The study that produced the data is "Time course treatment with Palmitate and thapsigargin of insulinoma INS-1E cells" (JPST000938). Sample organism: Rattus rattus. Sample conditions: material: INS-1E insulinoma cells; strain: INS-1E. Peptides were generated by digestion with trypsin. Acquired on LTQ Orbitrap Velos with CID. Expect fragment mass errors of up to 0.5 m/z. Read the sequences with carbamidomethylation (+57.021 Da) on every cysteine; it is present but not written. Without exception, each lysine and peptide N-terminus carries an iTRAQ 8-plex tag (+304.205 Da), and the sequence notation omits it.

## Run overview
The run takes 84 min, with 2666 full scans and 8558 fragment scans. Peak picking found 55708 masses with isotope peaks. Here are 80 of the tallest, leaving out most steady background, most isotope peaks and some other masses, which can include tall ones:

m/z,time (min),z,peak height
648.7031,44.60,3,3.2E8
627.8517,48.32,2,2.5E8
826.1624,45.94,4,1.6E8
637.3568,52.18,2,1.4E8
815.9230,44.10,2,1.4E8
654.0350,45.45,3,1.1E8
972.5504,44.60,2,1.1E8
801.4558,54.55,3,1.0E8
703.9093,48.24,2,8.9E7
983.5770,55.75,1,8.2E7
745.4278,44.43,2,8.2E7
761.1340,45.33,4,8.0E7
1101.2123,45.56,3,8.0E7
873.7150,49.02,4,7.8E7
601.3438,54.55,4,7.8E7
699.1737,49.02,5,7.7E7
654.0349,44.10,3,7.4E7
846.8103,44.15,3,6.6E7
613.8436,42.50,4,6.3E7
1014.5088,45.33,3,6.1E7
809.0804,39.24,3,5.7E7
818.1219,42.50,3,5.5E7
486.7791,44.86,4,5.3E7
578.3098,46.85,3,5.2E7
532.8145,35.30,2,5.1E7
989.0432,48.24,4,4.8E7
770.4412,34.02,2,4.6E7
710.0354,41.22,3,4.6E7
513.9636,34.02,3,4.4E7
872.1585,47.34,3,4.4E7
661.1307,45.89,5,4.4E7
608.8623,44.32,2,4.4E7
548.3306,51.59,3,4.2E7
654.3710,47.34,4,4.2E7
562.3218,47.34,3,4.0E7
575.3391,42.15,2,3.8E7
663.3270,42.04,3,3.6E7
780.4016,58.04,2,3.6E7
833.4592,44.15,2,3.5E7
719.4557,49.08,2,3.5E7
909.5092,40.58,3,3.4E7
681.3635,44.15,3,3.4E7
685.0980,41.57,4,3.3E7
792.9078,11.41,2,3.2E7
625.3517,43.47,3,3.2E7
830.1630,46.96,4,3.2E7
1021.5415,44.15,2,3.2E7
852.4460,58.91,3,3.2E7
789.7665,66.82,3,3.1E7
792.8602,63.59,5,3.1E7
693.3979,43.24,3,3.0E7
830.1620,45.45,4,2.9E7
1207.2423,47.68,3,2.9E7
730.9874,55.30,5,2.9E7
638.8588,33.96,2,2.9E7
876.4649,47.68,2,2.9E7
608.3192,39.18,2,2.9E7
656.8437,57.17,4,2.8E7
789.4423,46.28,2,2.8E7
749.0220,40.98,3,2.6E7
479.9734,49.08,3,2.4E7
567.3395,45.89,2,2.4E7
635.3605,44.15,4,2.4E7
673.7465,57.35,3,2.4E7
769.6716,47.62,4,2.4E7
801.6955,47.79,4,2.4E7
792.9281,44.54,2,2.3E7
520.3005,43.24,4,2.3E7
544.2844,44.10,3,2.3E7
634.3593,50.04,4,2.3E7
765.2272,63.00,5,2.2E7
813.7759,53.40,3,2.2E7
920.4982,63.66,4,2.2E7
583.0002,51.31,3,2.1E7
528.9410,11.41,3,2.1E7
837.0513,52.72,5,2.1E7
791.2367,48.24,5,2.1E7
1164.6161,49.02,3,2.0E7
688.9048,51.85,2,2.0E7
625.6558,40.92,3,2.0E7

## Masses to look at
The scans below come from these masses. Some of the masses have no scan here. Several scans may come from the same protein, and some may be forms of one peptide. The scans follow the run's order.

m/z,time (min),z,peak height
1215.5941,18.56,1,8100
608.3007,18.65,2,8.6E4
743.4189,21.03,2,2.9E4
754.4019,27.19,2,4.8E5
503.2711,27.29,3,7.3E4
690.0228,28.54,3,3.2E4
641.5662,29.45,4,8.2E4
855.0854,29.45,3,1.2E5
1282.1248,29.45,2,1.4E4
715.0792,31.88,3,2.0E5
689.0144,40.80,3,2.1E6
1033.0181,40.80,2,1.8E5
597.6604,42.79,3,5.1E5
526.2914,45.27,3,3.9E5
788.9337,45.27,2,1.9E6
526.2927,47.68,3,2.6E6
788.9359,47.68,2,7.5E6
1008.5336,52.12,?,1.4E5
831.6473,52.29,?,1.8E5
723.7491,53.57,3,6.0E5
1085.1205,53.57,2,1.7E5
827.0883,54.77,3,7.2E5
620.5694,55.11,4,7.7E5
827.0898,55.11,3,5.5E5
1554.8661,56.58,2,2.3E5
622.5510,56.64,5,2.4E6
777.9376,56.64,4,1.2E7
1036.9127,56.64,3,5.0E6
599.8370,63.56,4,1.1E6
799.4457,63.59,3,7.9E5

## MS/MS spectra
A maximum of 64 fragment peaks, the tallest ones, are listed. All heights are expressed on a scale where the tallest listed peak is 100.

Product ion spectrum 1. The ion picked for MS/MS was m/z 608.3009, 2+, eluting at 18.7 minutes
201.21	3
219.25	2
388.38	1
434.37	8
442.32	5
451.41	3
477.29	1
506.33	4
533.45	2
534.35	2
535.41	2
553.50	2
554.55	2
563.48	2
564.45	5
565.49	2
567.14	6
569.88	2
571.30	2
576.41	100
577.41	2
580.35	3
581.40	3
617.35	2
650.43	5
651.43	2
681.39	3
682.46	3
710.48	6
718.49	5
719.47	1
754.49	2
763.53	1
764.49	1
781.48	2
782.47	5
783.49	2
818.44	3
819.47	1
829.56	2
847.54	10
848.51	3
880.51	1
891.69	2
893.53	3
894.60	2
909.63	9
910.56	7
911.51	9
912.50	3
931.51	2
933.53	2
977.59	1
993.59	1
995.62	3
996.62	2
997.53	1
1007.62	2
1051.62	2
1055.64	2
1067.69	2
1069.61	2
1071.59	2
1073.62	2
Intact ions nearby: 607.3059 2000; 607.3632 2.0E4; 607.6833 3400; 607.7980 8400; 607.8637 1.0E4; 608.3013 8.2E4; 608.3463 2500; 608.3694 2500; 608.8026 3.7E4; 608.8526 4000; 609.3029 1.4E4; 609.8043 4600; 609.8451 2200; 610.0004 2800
Fragment ions:
m/z 434.37: b_1
m/z 506.33: y_4
m/z 581.40: b_2
m/z 617.35: y_5-H2O
m/z 710.48: b_3
m/z 782.47: y_6
m/z 783.49: y_6 isotope
Best match: EFEM[Oxidation]SPR 0.85
Protein: FYVE, RhoGEF and PH domain containing 6 (Fgd6, A0A0G2K7L6, Rattus norvegicus)

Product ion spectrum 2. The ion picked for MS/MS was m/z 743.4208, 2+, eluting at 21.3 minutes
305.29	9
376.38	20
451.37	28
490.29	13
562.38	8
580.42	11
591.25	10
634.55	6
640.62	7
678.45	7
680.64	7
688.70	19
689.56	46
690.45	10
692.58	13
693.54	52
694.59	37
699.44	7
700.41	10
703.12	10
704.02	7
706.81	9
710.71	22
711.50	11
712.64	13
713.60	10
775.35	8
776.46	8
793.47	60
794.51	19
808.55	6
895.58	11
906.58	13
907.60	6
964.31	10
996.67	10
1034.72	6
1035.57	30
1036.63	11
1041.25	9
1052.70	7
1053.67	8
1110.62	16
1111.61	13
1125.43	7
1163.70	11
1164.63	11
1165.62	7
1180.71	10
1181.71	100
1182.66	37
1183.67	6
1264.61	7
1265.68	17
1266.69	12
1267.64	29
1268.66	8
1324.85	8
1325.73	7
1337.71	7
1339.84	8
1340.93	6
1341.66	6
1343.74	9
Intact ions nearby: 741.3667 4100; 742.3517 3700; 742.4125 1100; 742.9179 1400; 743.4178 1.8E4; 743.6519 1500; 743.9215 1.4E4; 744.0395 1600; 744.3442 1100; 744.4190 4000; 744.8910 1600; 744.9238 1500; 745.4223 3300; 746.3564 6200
Fragment ions:
m/z 376.38: b_1
m/z 451.37: y_1
m/z 490.29: b_2
m/z 562.38: y_2-H2O
m/z 580.42: y_2
m/z 678.45: b_4
m/z 693.54: y_3
m/z 776.46: b_5-NH3
m/z 793.47: b_5
m/z 794.51: b_5 isotope
m/z 808.55: y_4
m/z 895.58: y_5
m/z 906.58: b_6
m/z 907.60: b_6 isotope
m/z 996.67: y_6
m/z 1035.57: b_7
m/z 1036.63: b_7 isotope
m/z 1110.62: y_7
m/z 1111.61: y_7 isotope
Best match: ANTSDLEK 0.99
Protein: E3 SUMO-protein ligase RanBP2 (Ranbp2, A0A8I5YC36, Rattus norvegicus)

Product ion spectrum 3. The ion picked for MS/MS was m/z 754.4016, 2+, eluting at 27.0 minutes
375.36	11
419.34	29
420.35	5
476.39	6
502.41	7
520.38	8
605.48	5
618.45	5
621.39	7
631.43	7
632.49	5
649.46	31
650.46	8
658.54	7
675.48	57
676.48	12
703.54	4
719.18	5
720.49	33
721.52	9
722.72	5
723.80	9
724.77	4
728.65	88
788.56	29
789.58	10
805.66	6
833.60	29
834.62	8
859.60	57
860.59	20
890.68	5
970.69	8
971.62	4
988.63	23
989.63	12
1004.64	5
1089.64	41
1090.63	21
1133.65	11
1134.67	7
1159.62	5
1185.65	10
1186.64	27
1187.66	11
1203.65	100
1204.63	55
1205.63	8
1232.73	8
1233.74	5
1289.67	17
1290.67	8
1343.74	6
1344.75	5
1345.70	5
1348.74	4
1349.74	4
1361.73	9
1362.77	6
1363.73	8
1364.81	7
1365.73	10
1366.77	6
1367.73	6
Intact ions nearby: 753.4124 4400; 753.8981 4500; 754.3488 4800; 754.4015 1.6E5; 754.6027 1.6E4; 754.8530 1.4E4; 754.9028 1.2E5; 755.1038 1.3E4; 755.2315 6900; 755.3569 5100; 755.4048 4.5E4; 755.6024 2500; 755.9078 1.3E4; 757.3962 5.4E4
Fragment ions:
m/z 375.36: y_3
m/z 419.34: b_1
m/z 420.35: b_1 isotope
m/z 502.41: b_2-H2O
m/z 520.38: b_2
m/z 618.45: y_5
m/z 621.39: a_3
m/z 631.43: b_3-H2O
m/z 649.46: b_3
m/z 650.46: b_3 isotope
m/z 675.48: y_6
m/z 676.48: y_6 isotope
m/z 703.54: b_4-NH3
m/z 720.49: b_4
m/z 721.52: b_4 isotope
m/z 788.56: y_7
m/z 789.58: y_7 isotope
m/z 805.66: a_5
m/z 833.60: b_5
m/z 834.62: b_5 isotope
m/z 859.60: y_8
m/z 860.59: y_8 isotope
m/z 890.68: b_6
m/z 970.69: y_9-H2O
m/z 988.63: y_9
m/z 989.63: y_9 isotope
m/z 1004.64: b_7
m/z 1089.64: y_10
m/z 1090.63: y_10 isotope
m/z 1133.65: b_8
m/z 1134.67: b_8 isotope
m/z 1232.73: b_9
m/z 1233.74: b_9 isotope
Best match: NTEAIGNEVTR 0.99
Protein: Phosphatidylinositol 4-kinase alpha (Pi4ka, O08662, Rattus norvegicus)

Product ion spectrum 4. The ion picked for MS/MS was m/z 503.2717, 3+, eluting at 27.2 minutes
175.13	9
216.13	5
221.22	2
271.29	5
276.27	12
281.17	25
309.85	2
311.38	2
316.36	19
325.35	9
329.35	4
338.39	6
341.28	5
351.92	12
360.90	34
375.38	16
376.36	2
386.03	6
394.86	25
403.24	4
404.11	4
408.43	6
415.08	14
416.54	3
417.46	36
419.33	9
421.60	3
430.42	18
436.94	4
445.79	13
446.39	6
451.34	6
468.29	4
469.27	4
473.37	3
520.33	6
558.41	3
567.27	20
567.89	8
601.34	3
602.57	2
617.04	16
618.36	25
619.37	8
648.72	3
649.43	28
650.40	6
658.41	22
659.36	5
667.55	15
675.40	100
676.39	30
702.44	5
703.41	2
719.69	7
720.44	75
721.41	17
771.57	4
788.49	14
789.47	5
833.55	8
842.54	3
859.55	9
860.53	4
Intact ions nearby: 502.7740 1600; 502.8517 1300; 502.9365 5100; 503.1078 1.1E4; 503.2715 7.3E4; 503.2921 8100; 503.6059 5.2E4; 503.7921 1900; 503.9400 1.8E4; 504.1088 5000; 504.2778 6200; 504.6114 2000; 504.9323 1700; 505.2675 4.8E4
Same neutral mass as scan 3, in a different charge state and at about the same time. The peaks in common include that scan's b_3, b_4, b_5, y_3, y_5, y_6, y_7 and y_8.
Fragment ions:
m/z 175.13: y_1
m/z 276.27: y_2
m/z 309.85: y_5²⁺
m/z 325.35: b_3²⁺
m/z 338.39: y_6²⁺
m/z 360.90: b_4²⁺
m/z 375.38: y_3
m/z 376.36: y_3 isotope
m/z 394.86: y_7²⁺
m/z 417.46: b_5²⁺
m/z 419.33: b_1
m/z 430.42: y_8²⁺
m/z 445.79: b_6²⁺
m/z 520.33: b_2
m/z 567.27: b_8²⁺
m/z 617.04: b_9²⁺
m/z 618.36: y_5
m/z 619.37: y_5 isotope
m/z 649.43: b_3
m/z 650.40: b_3 isotope
m/z 658.41: b_10-H2O²⁺ or y_6-NH3
m/z 667.55: b_10²⁺
m/z 675.40: y_6
m/z 676.39: y_6 isotope
m/z 702.44: b_4-H2O
m/z 720.44: b_4
m/z 721.41: b_4 isotope
m/z 788.49: y_7
m/z 789.47: y_7 isotope
m/z 833.55: b_5
m/z 842.54: y_8-NH3
m/z 859.55: y_8
m/z 860.53: y_8 isotope
Best match: NTEAIGNEVTR 0.99
Protein: Phosphatidylinositol 4-kinase alpha (Pi4ka, O08662, Rattus norvegicus)

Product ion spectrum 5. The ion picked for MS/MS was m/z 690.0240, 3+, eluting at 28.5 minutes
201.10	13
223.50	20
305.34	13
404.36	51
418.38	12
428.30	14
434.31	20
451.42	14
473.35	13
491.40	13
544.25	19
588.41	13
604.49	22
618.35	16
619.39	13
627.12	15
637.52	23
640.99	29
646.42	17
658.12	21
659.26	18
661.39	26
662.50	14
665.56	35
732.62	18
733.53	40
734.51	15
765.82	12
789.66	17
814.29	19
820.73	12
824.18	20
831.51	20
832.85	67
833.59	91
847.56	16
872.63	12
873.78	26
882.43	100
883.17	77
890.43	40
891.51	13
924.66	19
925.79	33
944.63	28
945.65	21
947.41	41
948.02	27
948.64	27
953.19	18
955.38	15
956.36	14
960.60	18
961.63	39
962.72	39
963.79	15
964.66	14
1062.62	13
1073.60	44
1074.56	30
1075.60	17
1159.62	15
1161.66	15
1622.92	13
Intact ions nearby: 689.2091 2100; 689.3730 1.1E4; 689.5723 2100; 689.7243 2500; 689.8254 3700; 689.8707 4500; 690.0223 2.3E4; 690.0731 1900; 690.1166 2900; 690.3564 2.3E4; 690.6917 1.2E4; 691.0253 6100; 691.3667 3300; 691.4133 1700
Fragment ions:
m/z 404.36: b_1
m/z 428.30: y_3-H2O
m/z 473.35: b_2-H2O
m/z 491.40: b_2
m/z 544.25: y_4-NH3
m/z 604.49: b_3
m/z 733.53: b_4
m/z 734.51: b_4 isotope
m/z 789.66: y_14²⁺
m/z 820.73: b_5
m/z 824.18: y_15-H2O²⁺
m/z 832.85: y_15²⁺
m/z 890.43: b_14²⁺
m/z 947.41: b_15²⁺
m/z 1062.62: b_7
m/z 1161.66: b_8
m/z 1622.92: b_13
Best match: VSLESQNVGTSTDRDR 0.99
Protein: Ras and Rab interactor 3 (Rin3, A0A0G2K0G9, Rattus norvegicus)

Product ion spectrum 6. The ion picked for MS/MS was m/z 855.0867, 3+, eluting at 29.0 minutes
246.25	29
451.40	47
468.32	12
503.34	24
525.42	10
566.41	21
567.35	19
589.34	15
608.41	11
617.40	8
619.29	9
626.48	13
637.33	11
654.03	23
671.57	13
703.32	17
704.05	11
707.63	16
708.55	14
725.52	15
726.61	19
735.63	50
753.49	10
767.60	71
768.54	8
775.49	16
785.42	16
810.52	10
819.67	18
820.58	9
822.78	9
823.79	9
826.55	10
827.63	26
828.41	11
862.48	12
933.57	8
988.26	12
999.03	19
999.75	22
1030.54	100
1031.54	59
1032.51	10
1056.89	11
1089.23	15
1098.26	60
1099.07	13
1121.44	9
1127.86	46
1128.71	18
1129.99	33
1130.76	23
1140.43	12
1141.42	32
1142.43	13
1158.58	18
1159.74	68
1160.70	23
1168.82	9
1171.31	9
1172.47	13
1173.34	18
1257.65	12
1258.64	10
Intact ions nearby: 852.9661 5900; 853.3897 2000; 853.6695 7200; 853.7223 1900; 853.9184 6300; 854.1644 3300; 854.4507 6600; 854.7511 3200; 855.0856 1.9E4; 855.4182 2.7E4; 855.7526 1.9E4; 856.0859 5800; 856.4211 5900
Fragment ions:
m/z 246.25: y_2
m/z 589.34: y_6
m/z 654.03: b_5²⁺
m/z 767.60: b_7²⁺
m/z 775.49: y_8
m/z 862.48: y_9
m/z 933.57: y_10
m/z 988.26: b_12²⁺
m/z 999.03: y_16²⁺
m/z 1030.54: y_11
m/z 1031.54: y_11 isotope
m/z 1056.89: y_17²⁺
m/z 1158.58: y_12
m/z 1159.74: b_16²⁺
m/z 1257.65: y_13
m/z 1258.64: y_13 isotope
Best match: M[Oxidation]DCFKVQPASGENGGDAR 0.99
Protein: Oxysterol-binding protein (Osbp, D4A9D8, Rattus norvegicus)

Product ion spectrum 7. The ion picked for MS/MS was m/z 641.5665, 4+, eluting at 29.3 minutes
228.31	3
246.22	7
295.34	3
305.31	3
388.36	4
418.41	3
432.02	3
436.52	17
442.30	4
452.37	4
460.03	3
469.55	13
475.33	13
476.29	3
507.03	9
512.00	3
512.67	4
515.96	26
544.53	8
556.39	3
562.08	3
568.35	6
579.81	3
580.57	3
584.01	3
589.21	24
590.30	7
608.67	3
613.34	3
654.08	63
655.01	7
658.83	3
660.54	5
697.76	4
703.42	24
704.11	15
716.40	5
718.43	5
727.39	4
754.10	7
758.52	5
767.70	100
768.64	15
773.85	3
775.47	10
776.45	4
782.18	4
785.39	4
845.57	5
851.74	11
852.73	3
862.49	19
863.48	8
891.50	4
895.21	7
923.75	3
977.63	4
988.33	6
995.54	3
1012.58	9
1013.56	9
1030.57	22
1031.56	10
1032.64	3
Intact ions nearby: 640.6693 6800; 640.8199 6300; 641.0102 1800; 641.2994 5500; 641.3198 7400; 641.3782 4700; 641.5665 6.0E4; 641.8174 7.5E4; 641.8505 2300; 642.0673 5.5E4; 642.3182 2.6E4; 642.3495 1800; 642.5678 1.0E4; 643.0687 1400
The same neutral mass as scan 6, in a different charge state and at about the same time. The peaks in common include scan 6's b_5²⁺, b_7²⁺, y_2, y_8, y_9 and y_11.
Fragment ions:
m/z 246.22: y_2
m/z 418.41: y_4
m/z 452.37: b_1
m/z 475.33: y_5
m/z 476.29: y_5 isotope
m/z 507.03: y_11-H2O²⁺
m/z 515.96: y_11²⁺
m/z 654.08: b_5²⁺
m/z 703.42: b_6²⁺
m/z 718.43: y_7
m/z 727.39: b_3
m/z 767.70: b_7²⁺
m/z 775.47: y_8
m/z 776.45: y_8 isotope
m/z 851.74: b_9²⁺
m/z 862.49: y_9
m/z 863.48: y_9 isotope
m/z 895.21: b_10²⁺
m/z 923.75: b_11²⁺
m/z 1012.58: y_11-H2O
m/z 1030.57: y_11
m/z 1031.56: y_11 isotope
Best match: M[Oxidation]DCFKVQPASGENGGDAR 0.99
Protein: Oxysterol-binding protein (Osbp, D4A9D8, Rattus norvegicus)

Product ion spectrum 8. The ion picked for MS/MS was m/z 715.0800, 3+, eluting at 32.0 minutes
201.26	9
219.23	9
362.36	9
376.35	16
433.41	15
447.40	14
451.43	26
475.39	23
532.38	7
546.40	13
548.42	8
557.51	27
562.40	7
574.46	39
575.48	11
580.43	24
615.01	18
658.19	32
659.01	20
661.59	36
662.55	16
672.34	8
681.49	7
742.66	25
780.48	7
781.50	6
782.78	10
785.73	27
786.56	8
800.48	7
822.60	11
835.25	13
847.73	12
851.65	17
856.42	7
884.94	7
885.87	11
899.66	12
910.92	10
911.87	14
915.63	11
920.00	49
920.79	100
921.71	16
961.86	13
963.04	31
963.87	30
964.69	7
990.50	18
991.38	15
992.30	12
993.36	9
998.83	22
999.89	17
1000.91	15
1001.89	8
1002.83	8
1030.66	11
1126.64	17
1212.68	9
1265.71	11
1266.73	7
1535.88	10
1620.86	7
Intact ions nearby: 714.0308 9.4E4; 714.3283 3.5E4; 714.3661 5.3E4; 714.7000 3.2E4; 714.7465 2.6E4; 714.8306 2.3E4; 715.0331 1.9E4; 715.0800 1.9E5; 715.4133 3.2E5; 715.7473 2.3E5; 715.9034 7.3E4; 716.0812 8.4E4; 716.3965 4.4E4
Fragment ions:
m/z 362.36: b_1
m/z 433.41: y_1-H2O
m/z 447.40: a_2
m/z 451.43: y_1
m/z 475.39: b_2
m/z 546.40: a_3
m/z 562.40: y_2-H2O
m/z 574.46: b_3
m/z 575.48: b_3 isotope
m/z 580.43: y_2
m/z 615.01: y_5²⁺
m/z 672.34: y_6²⁺
m/z 782.78: b_9²⁺
m/z 785.73: y_8²⁺
m/z 800.48: b_5
m/z 835.25: y_9²⁺
m/z 915.63: b_6
m/z 1030.66: b_7
Best match: GLVPEDDTKEK 0.90
Protein: Splicing factor 3A subunit 1 (Sf3a1, D3ZQM0, Rattus norvegicus)

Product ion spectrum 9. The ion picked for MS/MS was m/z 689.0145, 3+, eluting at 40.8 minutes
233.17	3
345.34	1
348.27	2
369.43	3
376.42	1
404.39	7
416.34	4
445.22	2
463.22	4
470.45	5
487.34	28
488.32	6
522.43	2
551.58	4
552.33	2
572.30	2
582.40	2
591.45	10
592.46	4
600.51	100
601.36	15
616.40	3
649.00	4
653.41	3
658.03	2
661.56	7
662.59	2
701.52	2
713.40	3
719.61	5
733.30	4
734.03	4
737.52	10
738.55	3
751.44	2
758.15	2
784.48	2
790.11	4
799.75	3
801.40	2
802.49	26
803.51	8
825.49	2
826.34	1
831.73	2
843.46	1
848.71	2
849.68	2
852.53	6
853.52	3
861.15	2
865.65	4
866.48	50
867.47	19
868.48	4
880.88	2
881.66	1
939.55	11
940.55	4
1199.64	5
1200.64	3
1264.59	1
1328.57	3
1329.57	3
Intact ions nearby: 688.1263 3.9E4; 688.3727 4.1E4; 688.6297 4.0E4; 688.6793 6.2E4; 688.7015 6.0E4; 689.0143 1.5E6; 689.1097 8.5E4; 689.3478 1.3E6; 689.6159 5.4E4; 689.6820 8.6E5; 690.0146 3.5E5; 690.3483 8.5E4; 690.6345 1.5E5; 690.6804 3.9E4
Fragment ions:
m/z 369.43: y_7²⁺
m/z 404.39: b_1
m/z 416.34: y_4
m/z 487.34: y_5
m/z 488.32: y_5 isotope
m/z 591.45: y_11-H2O²⁺
m/z 600.51: y_6 or y_11²⁺
m/z 649.00: y_12-H2O²⁺
m/z 733.30: b_10²⁺
m/z 737.52: y_7
m/z 738.55: y_7 isotope
m/z 751.44: b_4
m/z 758.15: y_14²⁺
m/z 790.11: b_11²⁺
m/z 852.53: y_8
m/z 853.52: y_8 isotope
m/z 866.48: b_5
m/z 867.47: b_5 isotope
m/z 939.55: y_9
m/z 940.55: y_9 isotope
m/z 1199.64: y_11
m/z 1200.64: y_11 isotope
m/z 1328.57: b_9
Best match: VM[Oxidation]EADPYSDHIAAVAR 0.99
Protein: WD repeat-containing protein 75 (Wdr75, A6INT4, Rattus norvegicus)

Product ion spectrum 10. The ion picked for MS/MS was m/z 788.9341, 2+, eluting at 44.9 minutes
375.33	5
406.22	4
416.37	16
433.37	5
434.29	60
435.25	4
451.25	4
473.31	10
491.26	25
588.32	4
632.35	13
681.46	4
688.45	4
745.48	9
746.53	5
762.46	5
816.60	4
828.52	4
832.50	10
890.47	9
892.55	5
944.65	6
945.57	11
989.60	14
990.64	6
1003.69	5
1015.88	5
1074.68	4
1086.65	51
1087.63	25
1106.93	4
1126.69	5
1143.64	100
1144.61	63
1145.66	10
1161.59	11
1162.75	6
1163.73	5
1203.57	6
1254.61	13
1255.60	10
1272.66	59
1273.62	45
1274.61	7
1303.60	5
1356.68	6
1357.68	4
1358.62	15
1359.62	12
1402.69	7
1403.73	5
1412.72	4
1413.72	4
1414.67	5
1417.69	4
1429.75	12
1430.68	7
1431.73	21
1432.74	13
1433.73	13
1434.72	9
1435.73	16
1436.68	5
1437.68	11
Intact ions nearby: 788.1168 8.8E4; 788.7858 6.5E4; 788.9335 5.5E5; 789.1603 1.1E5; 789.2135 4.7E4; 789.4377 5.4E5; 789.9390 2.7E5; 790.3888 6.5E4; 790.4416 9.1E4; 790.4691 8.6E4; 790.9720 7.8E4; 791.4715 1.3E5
Fragment ions:
m/z 406.22: a_1
m/z 416.37: y_4
m/z 434.29: b_1
m/z 435.25: b_1 isotope
m/z 473.31: b_2-H2O
m/z 491.26: b_2
m/z 588.32: b_3
m/z 632.35: y_6
m/z 745.48: y_7
m/z 746.53: y_7 isotope
m/z 832.50: b_5
m/z 892.55: y_8
m/z 945.57: b_6
m/z 989.60: y_9
m/z 990.64: y_9 isotope
m/z 1086.65: y_10
m/z 1087.63: y_10 isotope
m/z 1126.69: y_11-NH3
m/z 1143.64: y_11
m/z 1144.61: y_11 isotope
m/z 1161.59: b_8
m/z 1162.75: b_8 isotope
m/z 1303.60: b_10
m/z 1402.69: b_11
m/z 1403.73: b_11 isotope
Best match: EGPPFISEAAVR 0.99
Protein: ER membrane protein complex subunit 6 (Emc6, A0ABK0LF02, Rattus norvegicus)

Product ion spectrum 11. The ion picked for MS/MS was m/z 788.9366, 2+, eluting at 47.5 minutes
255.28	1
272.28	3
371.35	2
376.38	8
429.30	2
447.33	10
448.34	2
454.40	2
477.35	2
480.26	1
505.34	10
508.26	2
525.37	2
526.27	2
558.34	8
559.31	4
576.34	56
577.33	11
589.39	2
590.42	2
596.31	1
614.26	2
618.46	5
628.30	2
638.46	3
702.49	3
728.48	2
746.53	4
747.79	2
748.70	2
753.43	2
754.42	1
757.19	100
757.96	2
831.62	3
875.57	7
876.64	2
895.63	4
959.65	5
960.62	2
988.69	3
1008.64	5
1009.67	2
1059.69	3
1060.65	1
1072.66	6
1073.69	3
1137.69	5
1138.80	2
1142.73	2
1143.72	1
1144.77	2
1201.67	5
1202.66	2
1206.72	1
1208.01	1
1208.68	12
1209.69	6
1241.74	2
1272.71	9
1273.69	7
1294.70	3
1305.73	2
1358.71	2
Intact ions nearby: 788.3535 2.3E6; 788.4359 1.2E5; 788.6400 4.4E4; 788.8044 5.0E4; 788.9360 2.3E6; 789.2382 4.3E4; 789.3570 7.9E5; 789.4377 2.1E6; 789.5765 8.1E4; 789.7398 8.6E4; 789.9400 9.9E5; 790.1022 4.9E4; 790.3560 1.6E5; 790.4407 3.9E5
Fragment ions:
m/z 272.28: y_2
m/z 371.35: y_3
m/z 376.38: b_1
m/z 477.35: a_2
m/z 505.34: b_2
m/z 589.39: y_5
m/z 618.46: b_3
m/z 702.49: y_6
m/z 728.48: b_4-H2O
m/z 746.53: b_4
m/z 831.62: y_7
m/z 875.57: b_5
m/z 876.64: b_5 isotope
m/z 959.65: y_8
m/z 988.69: b_6
m/z 1059.69: b_7
m/z 1060.65: b_7 isotope
m/z 1072.66: y_9
m/z 1073.69: y_9 isotope
m/z 1201.67: y_10
m/z 1202.66: y_10 isotope
m/z 1206.72: b_8
m/z 1305.73: b_9
Best match: AEIQELAM[Oxidation]VPR 0.99
Protein: DNA-directed RNA polymerase subunit (Polr2a, D4A5A6, Rattus norvegicus)

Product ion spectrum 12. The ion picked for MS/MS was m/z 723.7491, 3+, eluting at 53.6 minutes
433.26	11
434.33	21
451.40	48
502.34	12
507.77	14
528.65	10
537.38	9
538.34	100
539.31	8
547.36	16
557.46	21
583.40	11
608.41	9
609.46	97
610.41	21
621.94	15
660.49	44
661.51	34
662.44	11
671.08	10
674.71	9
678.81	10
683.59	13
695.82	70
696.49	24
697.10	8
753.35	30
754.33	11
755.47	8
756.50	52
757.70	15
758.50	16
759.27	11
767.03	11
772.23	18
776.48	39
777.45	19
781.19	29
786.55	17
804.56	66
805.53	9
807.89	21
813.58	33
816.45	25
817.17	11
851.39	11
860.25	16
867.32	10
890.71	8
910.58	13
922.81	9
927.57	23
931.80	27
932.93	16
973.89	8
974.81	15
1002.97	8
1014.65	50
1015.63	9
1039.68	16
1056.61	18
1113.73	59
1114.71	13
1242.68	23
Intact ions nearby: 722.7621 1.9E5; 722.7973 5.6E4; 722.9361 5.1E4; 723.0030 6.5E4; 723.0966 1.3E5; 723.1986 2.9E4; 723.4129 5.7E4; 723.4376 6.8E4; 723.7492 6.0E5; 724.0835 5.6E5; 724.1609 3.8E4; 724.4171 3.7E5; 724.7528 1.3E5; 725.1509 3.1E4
Fragment ions:
m/z 434.33: b_1
m/z 451.40: y_1
m/z 507.77: b_7²⁺
m/z 538.34: y_2
m/z 539.31: y_2 isotope
m/z 547.36: b_2
m/z 557.46: b_8²⁺
m/z 609.46: y_3
m/z 610.41: y_3 isotope
m/z 621.94: b_9²⁺
m/z 660.49: b_3
m/z 683.59: y_10²⁺
m/z 756.50: y_4
m/z 757.70: y_4 isotope
m/z 781.19: b_12²⁺
m/z 786.55: b_5-H2O
m/z 804.56: b_5
m/z 805.53: b_5 isotope
m/z 813.58: y_5
m/z 816.45: b_13²⁺
m/z 910.58: y_6-NH3
m/z 927.57: y_6
m/z 1014.65: b_7
m/z 1015.63: b_7 isotope
m/z 1056.61: y_7
m/z 1113.73: b_8
m/z 1114.71: b_8 isotope
m/z 1242.68: b_9
Best match: ELLGSPLVENGFASK 0.99
Protein: E3 SUMO-protein ligase RanBP2 (Ranbp2, A0A8I5YC36, Rattus norvegicus)

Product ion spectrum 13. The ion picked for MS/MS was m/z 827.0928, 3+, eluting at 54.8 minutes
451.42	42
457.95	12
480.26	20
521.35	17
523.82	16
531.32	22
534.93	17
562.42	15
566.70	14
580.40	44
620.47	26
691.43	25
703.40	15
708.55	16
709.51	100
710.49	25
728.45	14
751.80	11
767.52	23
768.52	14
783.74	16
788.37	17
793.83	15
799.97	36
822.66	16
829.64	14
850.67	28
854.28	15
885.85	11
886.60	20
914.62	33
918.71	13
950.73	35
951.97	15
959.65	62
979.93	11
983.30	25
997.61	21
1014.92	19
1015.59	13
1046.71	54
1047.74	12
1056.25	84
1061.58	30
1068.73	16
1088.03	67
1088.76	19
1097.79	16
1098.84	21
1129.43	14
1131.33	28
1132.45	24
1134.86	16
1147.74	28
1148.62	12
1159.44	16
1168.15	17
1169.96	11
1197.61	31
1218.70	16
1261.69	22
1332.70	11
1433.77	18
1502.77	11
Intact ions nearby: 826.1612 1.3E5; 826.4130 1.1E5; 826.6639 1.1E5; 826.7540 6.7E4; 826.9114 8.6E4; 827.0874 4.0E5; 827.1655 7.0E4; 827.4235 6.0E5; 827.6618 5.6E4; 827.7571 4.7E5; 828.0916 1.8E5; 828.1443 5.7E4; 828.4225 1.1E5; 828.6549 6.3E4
Fragment ions:
m/z 451.42: y_1
m/z 521.35: b_2
m/z 562.42: y_2-H2O
m/z 580.40: y_2
m/z 620.47: b_3
m/z 708.55: b_10-H2O²⁺
m/z 709.51: y_3
m/z 710.49: y_3 isotope
m/z 767.52: b_4
m/z 768.52: b_4 isotope
m/z 783.74: y_11²⁺
m/z 822.66: y_4
m/z 829.64: b_12²⁺
m/z 914.62: b_5
m/z 950.73: b_14²⁺
m/z 959.65: y_5
m/z 1046.71: y_6
m/z 1047.74: y_6 isotope
m/z 1061.58: b_6
m/z 1147.74: y_7
m/z 1148.62: y_7 isotope
m/z 1218.70: y_8
m/z 1261.69: b_8
m/z 1332.70: b_9
m/z 1433.77: b_10
m/z 1502.77: b_11-H2O
Best match: SEVM[Oxidation]FFAEATSHLEEK 0.99
Protein: WD repeat-containing protein 3 (Wdr3, A6K3F8, Rattus norvegicus)

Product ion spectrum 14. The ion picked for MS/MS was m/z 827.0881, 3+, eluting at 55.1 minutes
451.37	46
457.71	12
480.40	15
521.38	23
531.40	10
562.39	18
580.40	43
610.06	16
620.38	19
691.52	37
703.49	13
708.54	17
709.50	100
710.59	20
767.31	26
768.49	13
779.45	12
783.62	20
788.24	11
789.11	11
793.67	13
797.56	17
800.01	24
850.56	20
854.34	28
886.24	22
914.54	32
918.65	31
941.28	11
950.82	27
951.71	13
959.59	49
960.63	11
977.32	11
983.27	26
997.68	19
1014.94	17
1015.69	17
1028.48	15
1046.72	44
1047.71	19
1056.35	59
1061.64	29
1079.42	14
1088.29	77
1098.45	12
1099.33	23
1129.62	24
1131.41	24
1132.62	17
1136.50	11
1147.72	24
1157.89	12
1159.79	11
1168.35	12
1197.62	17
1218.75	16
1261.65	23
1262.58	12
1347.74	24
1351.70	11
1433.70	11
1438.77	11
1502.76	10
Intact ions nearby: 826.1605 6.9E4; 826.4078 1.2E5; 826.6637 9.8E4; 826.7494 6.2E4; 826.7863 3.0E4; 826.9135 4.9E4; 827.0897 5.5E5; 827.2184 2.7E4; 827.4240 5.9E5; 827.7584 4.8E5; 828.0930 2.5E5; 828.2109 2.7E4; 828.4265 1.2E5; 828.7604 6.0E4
Same precursor as scan 13 and at about the same time. Recurring here: that scan's y_1, y_2, y_3, y_5, y_6, y_7, y_8 and y_11²⁺.
Fragment ions:
m/z 451.37: y_1
m/z 480.40: y_5²⁺
m/z 521.38: b_2
m/z 562.39: y_2-H2O
m/z 580.40: y_2
m/z 610.06: y_8²⁺
m/z 620.38: b_3
m/z 708.54: b_10-H2O²⁺
m/z 709.50: y_3
m/z 710.59: y_3 isotope
m/z 767.31: b_4
m/z 768.49: b_4 isotope
m/z 783.62: y_11²⁺
m/z 886.24: b_13²⁺
m/z 914.54: b_5
m/z 950.82: b_14²⁺
m/z 959.59: y_5
m/z 960.63: y_5 isotope
m/z 1014.94: b_15²⁺
m/z 1046.72: y_6
m/z 1047.71: y_6 isotope
m/z 1061.64: b_6
m/z 1147.72: y_7
m/z 1218.75: y_8
m/z 1261.65: b_8
m/z 1262.58: b_8 isotope
m/z 1347.74: y_9
m/z 1433.70: b_10
m/z 1502.76: b_11-H2O
Best match: SEVM[Oxidation]FFAEATSHLEEK 0.99
Protein: WD repeat-containing protein 3 (Wdr3, A6K3F8, Rattus norvegicus)

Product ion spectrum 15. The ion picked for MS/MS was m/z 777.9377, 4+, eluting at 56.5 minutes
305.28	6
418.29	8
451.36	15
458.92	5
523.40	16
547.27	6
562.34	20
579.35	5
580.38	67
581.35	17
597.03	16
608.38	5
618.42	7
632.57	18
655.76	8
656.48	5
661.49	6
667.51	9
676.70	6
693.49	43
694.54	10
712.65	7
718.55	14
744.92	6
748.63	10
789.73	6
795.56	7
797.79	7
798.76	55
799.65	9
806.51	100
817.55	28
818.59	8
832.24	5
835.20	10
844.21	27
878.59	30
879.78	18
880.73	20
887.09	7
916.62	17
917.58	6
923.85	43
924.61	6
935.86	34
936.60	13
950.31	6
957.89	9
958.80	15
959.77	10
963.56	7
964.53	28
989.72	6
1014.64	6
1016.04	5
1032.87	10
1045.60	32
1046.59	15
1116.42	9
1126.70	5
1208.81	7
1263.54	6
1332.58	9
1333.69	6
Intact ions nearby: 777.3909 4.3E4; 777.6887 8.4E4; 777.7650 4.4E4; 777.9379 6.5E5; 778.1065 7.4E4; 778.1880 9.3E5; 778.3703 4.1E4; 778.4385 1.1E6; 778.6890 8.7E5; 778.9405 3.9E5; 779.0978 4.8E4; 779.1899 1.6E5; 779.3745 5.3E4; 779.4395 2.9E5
Fragment ions:
m/z 418.29: b_1
m/z 451.36: y_1
m/z 523.40: b_7²⁺
m/z 562.34: y_2-H2O
m/z 580.38: y_2
m/z 581.35: y_2 isotope
m/z 597.03: b_8²⁺
m/z 632.57: b_9²⁺
m/z 661.49: b_3
m/z 693.49: y_3
m/z 694.54: y_3 isotope
m/z 712.65: y_7²⁺
m/z 718.55: b_4
m/z 748.63: b_11-H2O²⁺
m/z 798.76: y_9²⁺
m/z 817.55: b_5
m/z 818.59: b_5 isotope
m/z 878.59: y_5
m/z 879.78: y_5 isotope
m/z 916.62: b_6
m/z 917.58: b_6 isotope
m/z 923.85: y_11²⁺
m/z 1032.87: y_13²⁺
m/z 1045.60: b_7
m/z 1046.59: b_7 isotope
m/z 1116.42: b_15²⁺
m/z 1208.81: b_17²⁺
Best match: LNEGVVEFASYGDLKNAIEK 0.99
Protein: Serine/arginine-rich splicing factor 5 (Srsf5, Q09167, Rattus norvegicus)

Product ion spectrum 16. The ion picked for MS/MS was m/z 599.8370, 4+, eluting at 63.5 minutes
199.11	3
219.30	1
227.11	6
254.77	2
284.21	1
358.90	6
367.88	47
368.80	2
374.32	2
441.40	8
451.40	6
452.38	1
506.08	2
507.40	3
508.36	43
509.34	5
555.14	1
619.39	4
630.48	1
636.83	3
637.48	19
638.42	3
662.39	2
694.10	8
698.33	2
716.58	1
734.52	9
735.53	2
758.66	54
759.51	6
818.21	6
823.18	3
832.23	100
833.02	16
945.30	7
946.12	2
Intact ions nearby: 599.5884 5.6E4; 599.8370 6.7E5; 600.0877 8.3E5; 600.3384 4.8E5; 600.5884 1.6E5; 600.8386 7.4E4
Fragment ions:
m/z 254.77: y_2²⁺
m/z 367.88: y_4²⁺
m/z 441.40: y_5²⁺
m/z 451.40: y_1
m/z 452.38: y_1 isotope
m/z 508.36: y_2
m/z 509.34: y_2 isotope
m/z 637.48: y_3
m/z 638.42: y_3 isotope
m/z 694.10: b_9²⁺
m/z 734.52: y_4
m/z 735.53: y_4 isotope
m/z 758.66: b_10²⁺
m/z 823.18: b_11-H2O²⁺
m/z 832.23: b_11²⁺
m/z 945.30: b_13²⁺
Best match: VEELTFHLLEFPEGK 0.99
Protein: Calcium-independent phospholipase A2-gamma (Pnpla8, D3ZRC4, Rattus norvegicus)

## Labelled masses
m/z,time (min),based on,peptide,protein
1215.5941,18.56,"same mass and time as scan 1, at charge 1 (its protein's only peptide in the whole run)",EFEM[Oxidation]SPR,Fgd6 (rests on one peptide)
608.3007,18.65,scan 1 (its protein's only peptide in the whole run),EFEM[Oxidation]SPR,Fgd6 (rests on one peptide)
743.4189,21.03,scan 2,ANTSDLEK,Ranbp2
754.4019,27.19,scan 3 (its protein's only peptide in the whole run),NTEAIGNEVTR,Pi4ka (rests on one peptide)
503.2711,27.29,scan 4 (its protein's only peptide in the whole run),NTEAIGNEVTR,Pi4ka (rests on one peptide)
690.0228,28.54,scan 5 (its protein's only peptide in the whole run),VSLESQNVGTSTDRDR,Rin3 (rests on one peptide)
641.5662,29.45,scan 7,M[Oxidation]DCFKVQPASGENGGDAR,Osbp
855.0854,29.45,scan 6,M[Oxidation]DCFKVQPASGENGGDAR,Osbp
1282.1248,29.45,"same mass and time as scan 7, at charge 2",M[Oxidation]DCFKVQPASGENGGDAR,Osbp
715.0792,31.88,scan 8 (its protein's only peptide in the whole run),GLVPEDDTKEK,Sf3a1 (rests on one peptide)
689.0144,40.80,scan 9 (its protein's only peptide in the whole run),VM[Oxidation]EADPYSDHIAAVAR,Wdr75 (rests on one peptide)
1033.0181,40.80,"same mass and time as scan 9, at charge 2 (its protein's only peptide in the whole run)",VM[Oxidation]EADPYSDHIAAVAR,Wdr75 (rests on one peptide)
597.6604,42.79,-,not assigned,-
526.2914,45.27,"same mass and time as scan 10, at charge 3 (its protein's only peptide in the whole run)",EGPPFISEAAVR,Emc6 (rests on one peptide)
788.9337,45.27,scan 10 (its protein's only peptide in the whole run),EGPPFISEAAVR,Emc6 (rests on one peptide)
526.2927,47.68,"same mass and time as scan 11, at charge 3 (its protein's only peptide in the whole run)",AEIQELAM[Oxidation]VPR,Polr2a (rests on one peptide)
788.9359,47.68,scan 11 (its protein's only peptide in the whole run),AEIQELAM[Oxidation]VPR,Polr2a (rests on one peptide)
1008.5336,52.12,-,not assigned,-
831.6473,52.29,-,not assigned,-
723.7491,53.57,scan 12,ELLGSPLVENGFASK,Ranbp2
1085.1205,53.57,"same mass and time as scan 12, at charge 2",ELLGSPLVENGFASK,Ranbp2
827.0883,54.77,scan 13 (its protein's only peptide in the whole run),SEVM[Oxidation]FFAEATSHLEEK,Wdr3 (rests on one peptide)
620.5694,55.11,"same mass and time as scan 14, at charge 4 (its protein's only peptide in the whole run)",SEVM[Oxidation]FFAEATSHLEEK,Wdr3 (rests on one peptide)
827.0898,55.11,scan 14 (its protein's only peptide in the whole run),SEVM[Oxidation]FFAEATSHLEEK,Wdr3 (rests on one peptide)
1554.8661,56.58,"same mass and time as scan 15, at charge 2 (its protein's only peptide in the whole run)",LNEGVVEFASYGDLKNAIEK,Srsf5 (rests on one peptide)
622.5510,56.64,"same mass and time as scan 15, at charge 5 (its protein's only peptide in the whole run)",LNEGVVEFASYGDLKNAIEK,Srsf5 (rests on one peptide)
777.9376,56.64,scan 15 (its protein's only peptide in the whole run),LNEGVVEFASYGDLKNAIEK,Srsf5 (rests on one peptide)
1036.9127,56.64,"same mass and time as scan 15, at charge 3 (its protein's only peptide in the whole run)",LNEGVVEFASYGDLKNAIEK,Srsf5 (rests on one peptide)
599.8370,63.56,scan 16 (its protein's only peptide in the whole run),VEELTFHLLEFPEGK,Pnpla8 (rests on one peptide)
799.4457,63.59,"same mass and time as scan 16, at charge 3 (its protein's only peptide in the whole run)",VEELTFHLLEFPEGK,Pnpla8 (rests on one peptide)

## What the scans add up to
- Scans 2 and 12: 2 peptides of E3 SUMO-protein ligase RanBP2 (Ranbp2, A0A8I5YC36, Rattus norvegicus). These scans cover residues 1379-1393 and 1866-1873 of its 3114 residues.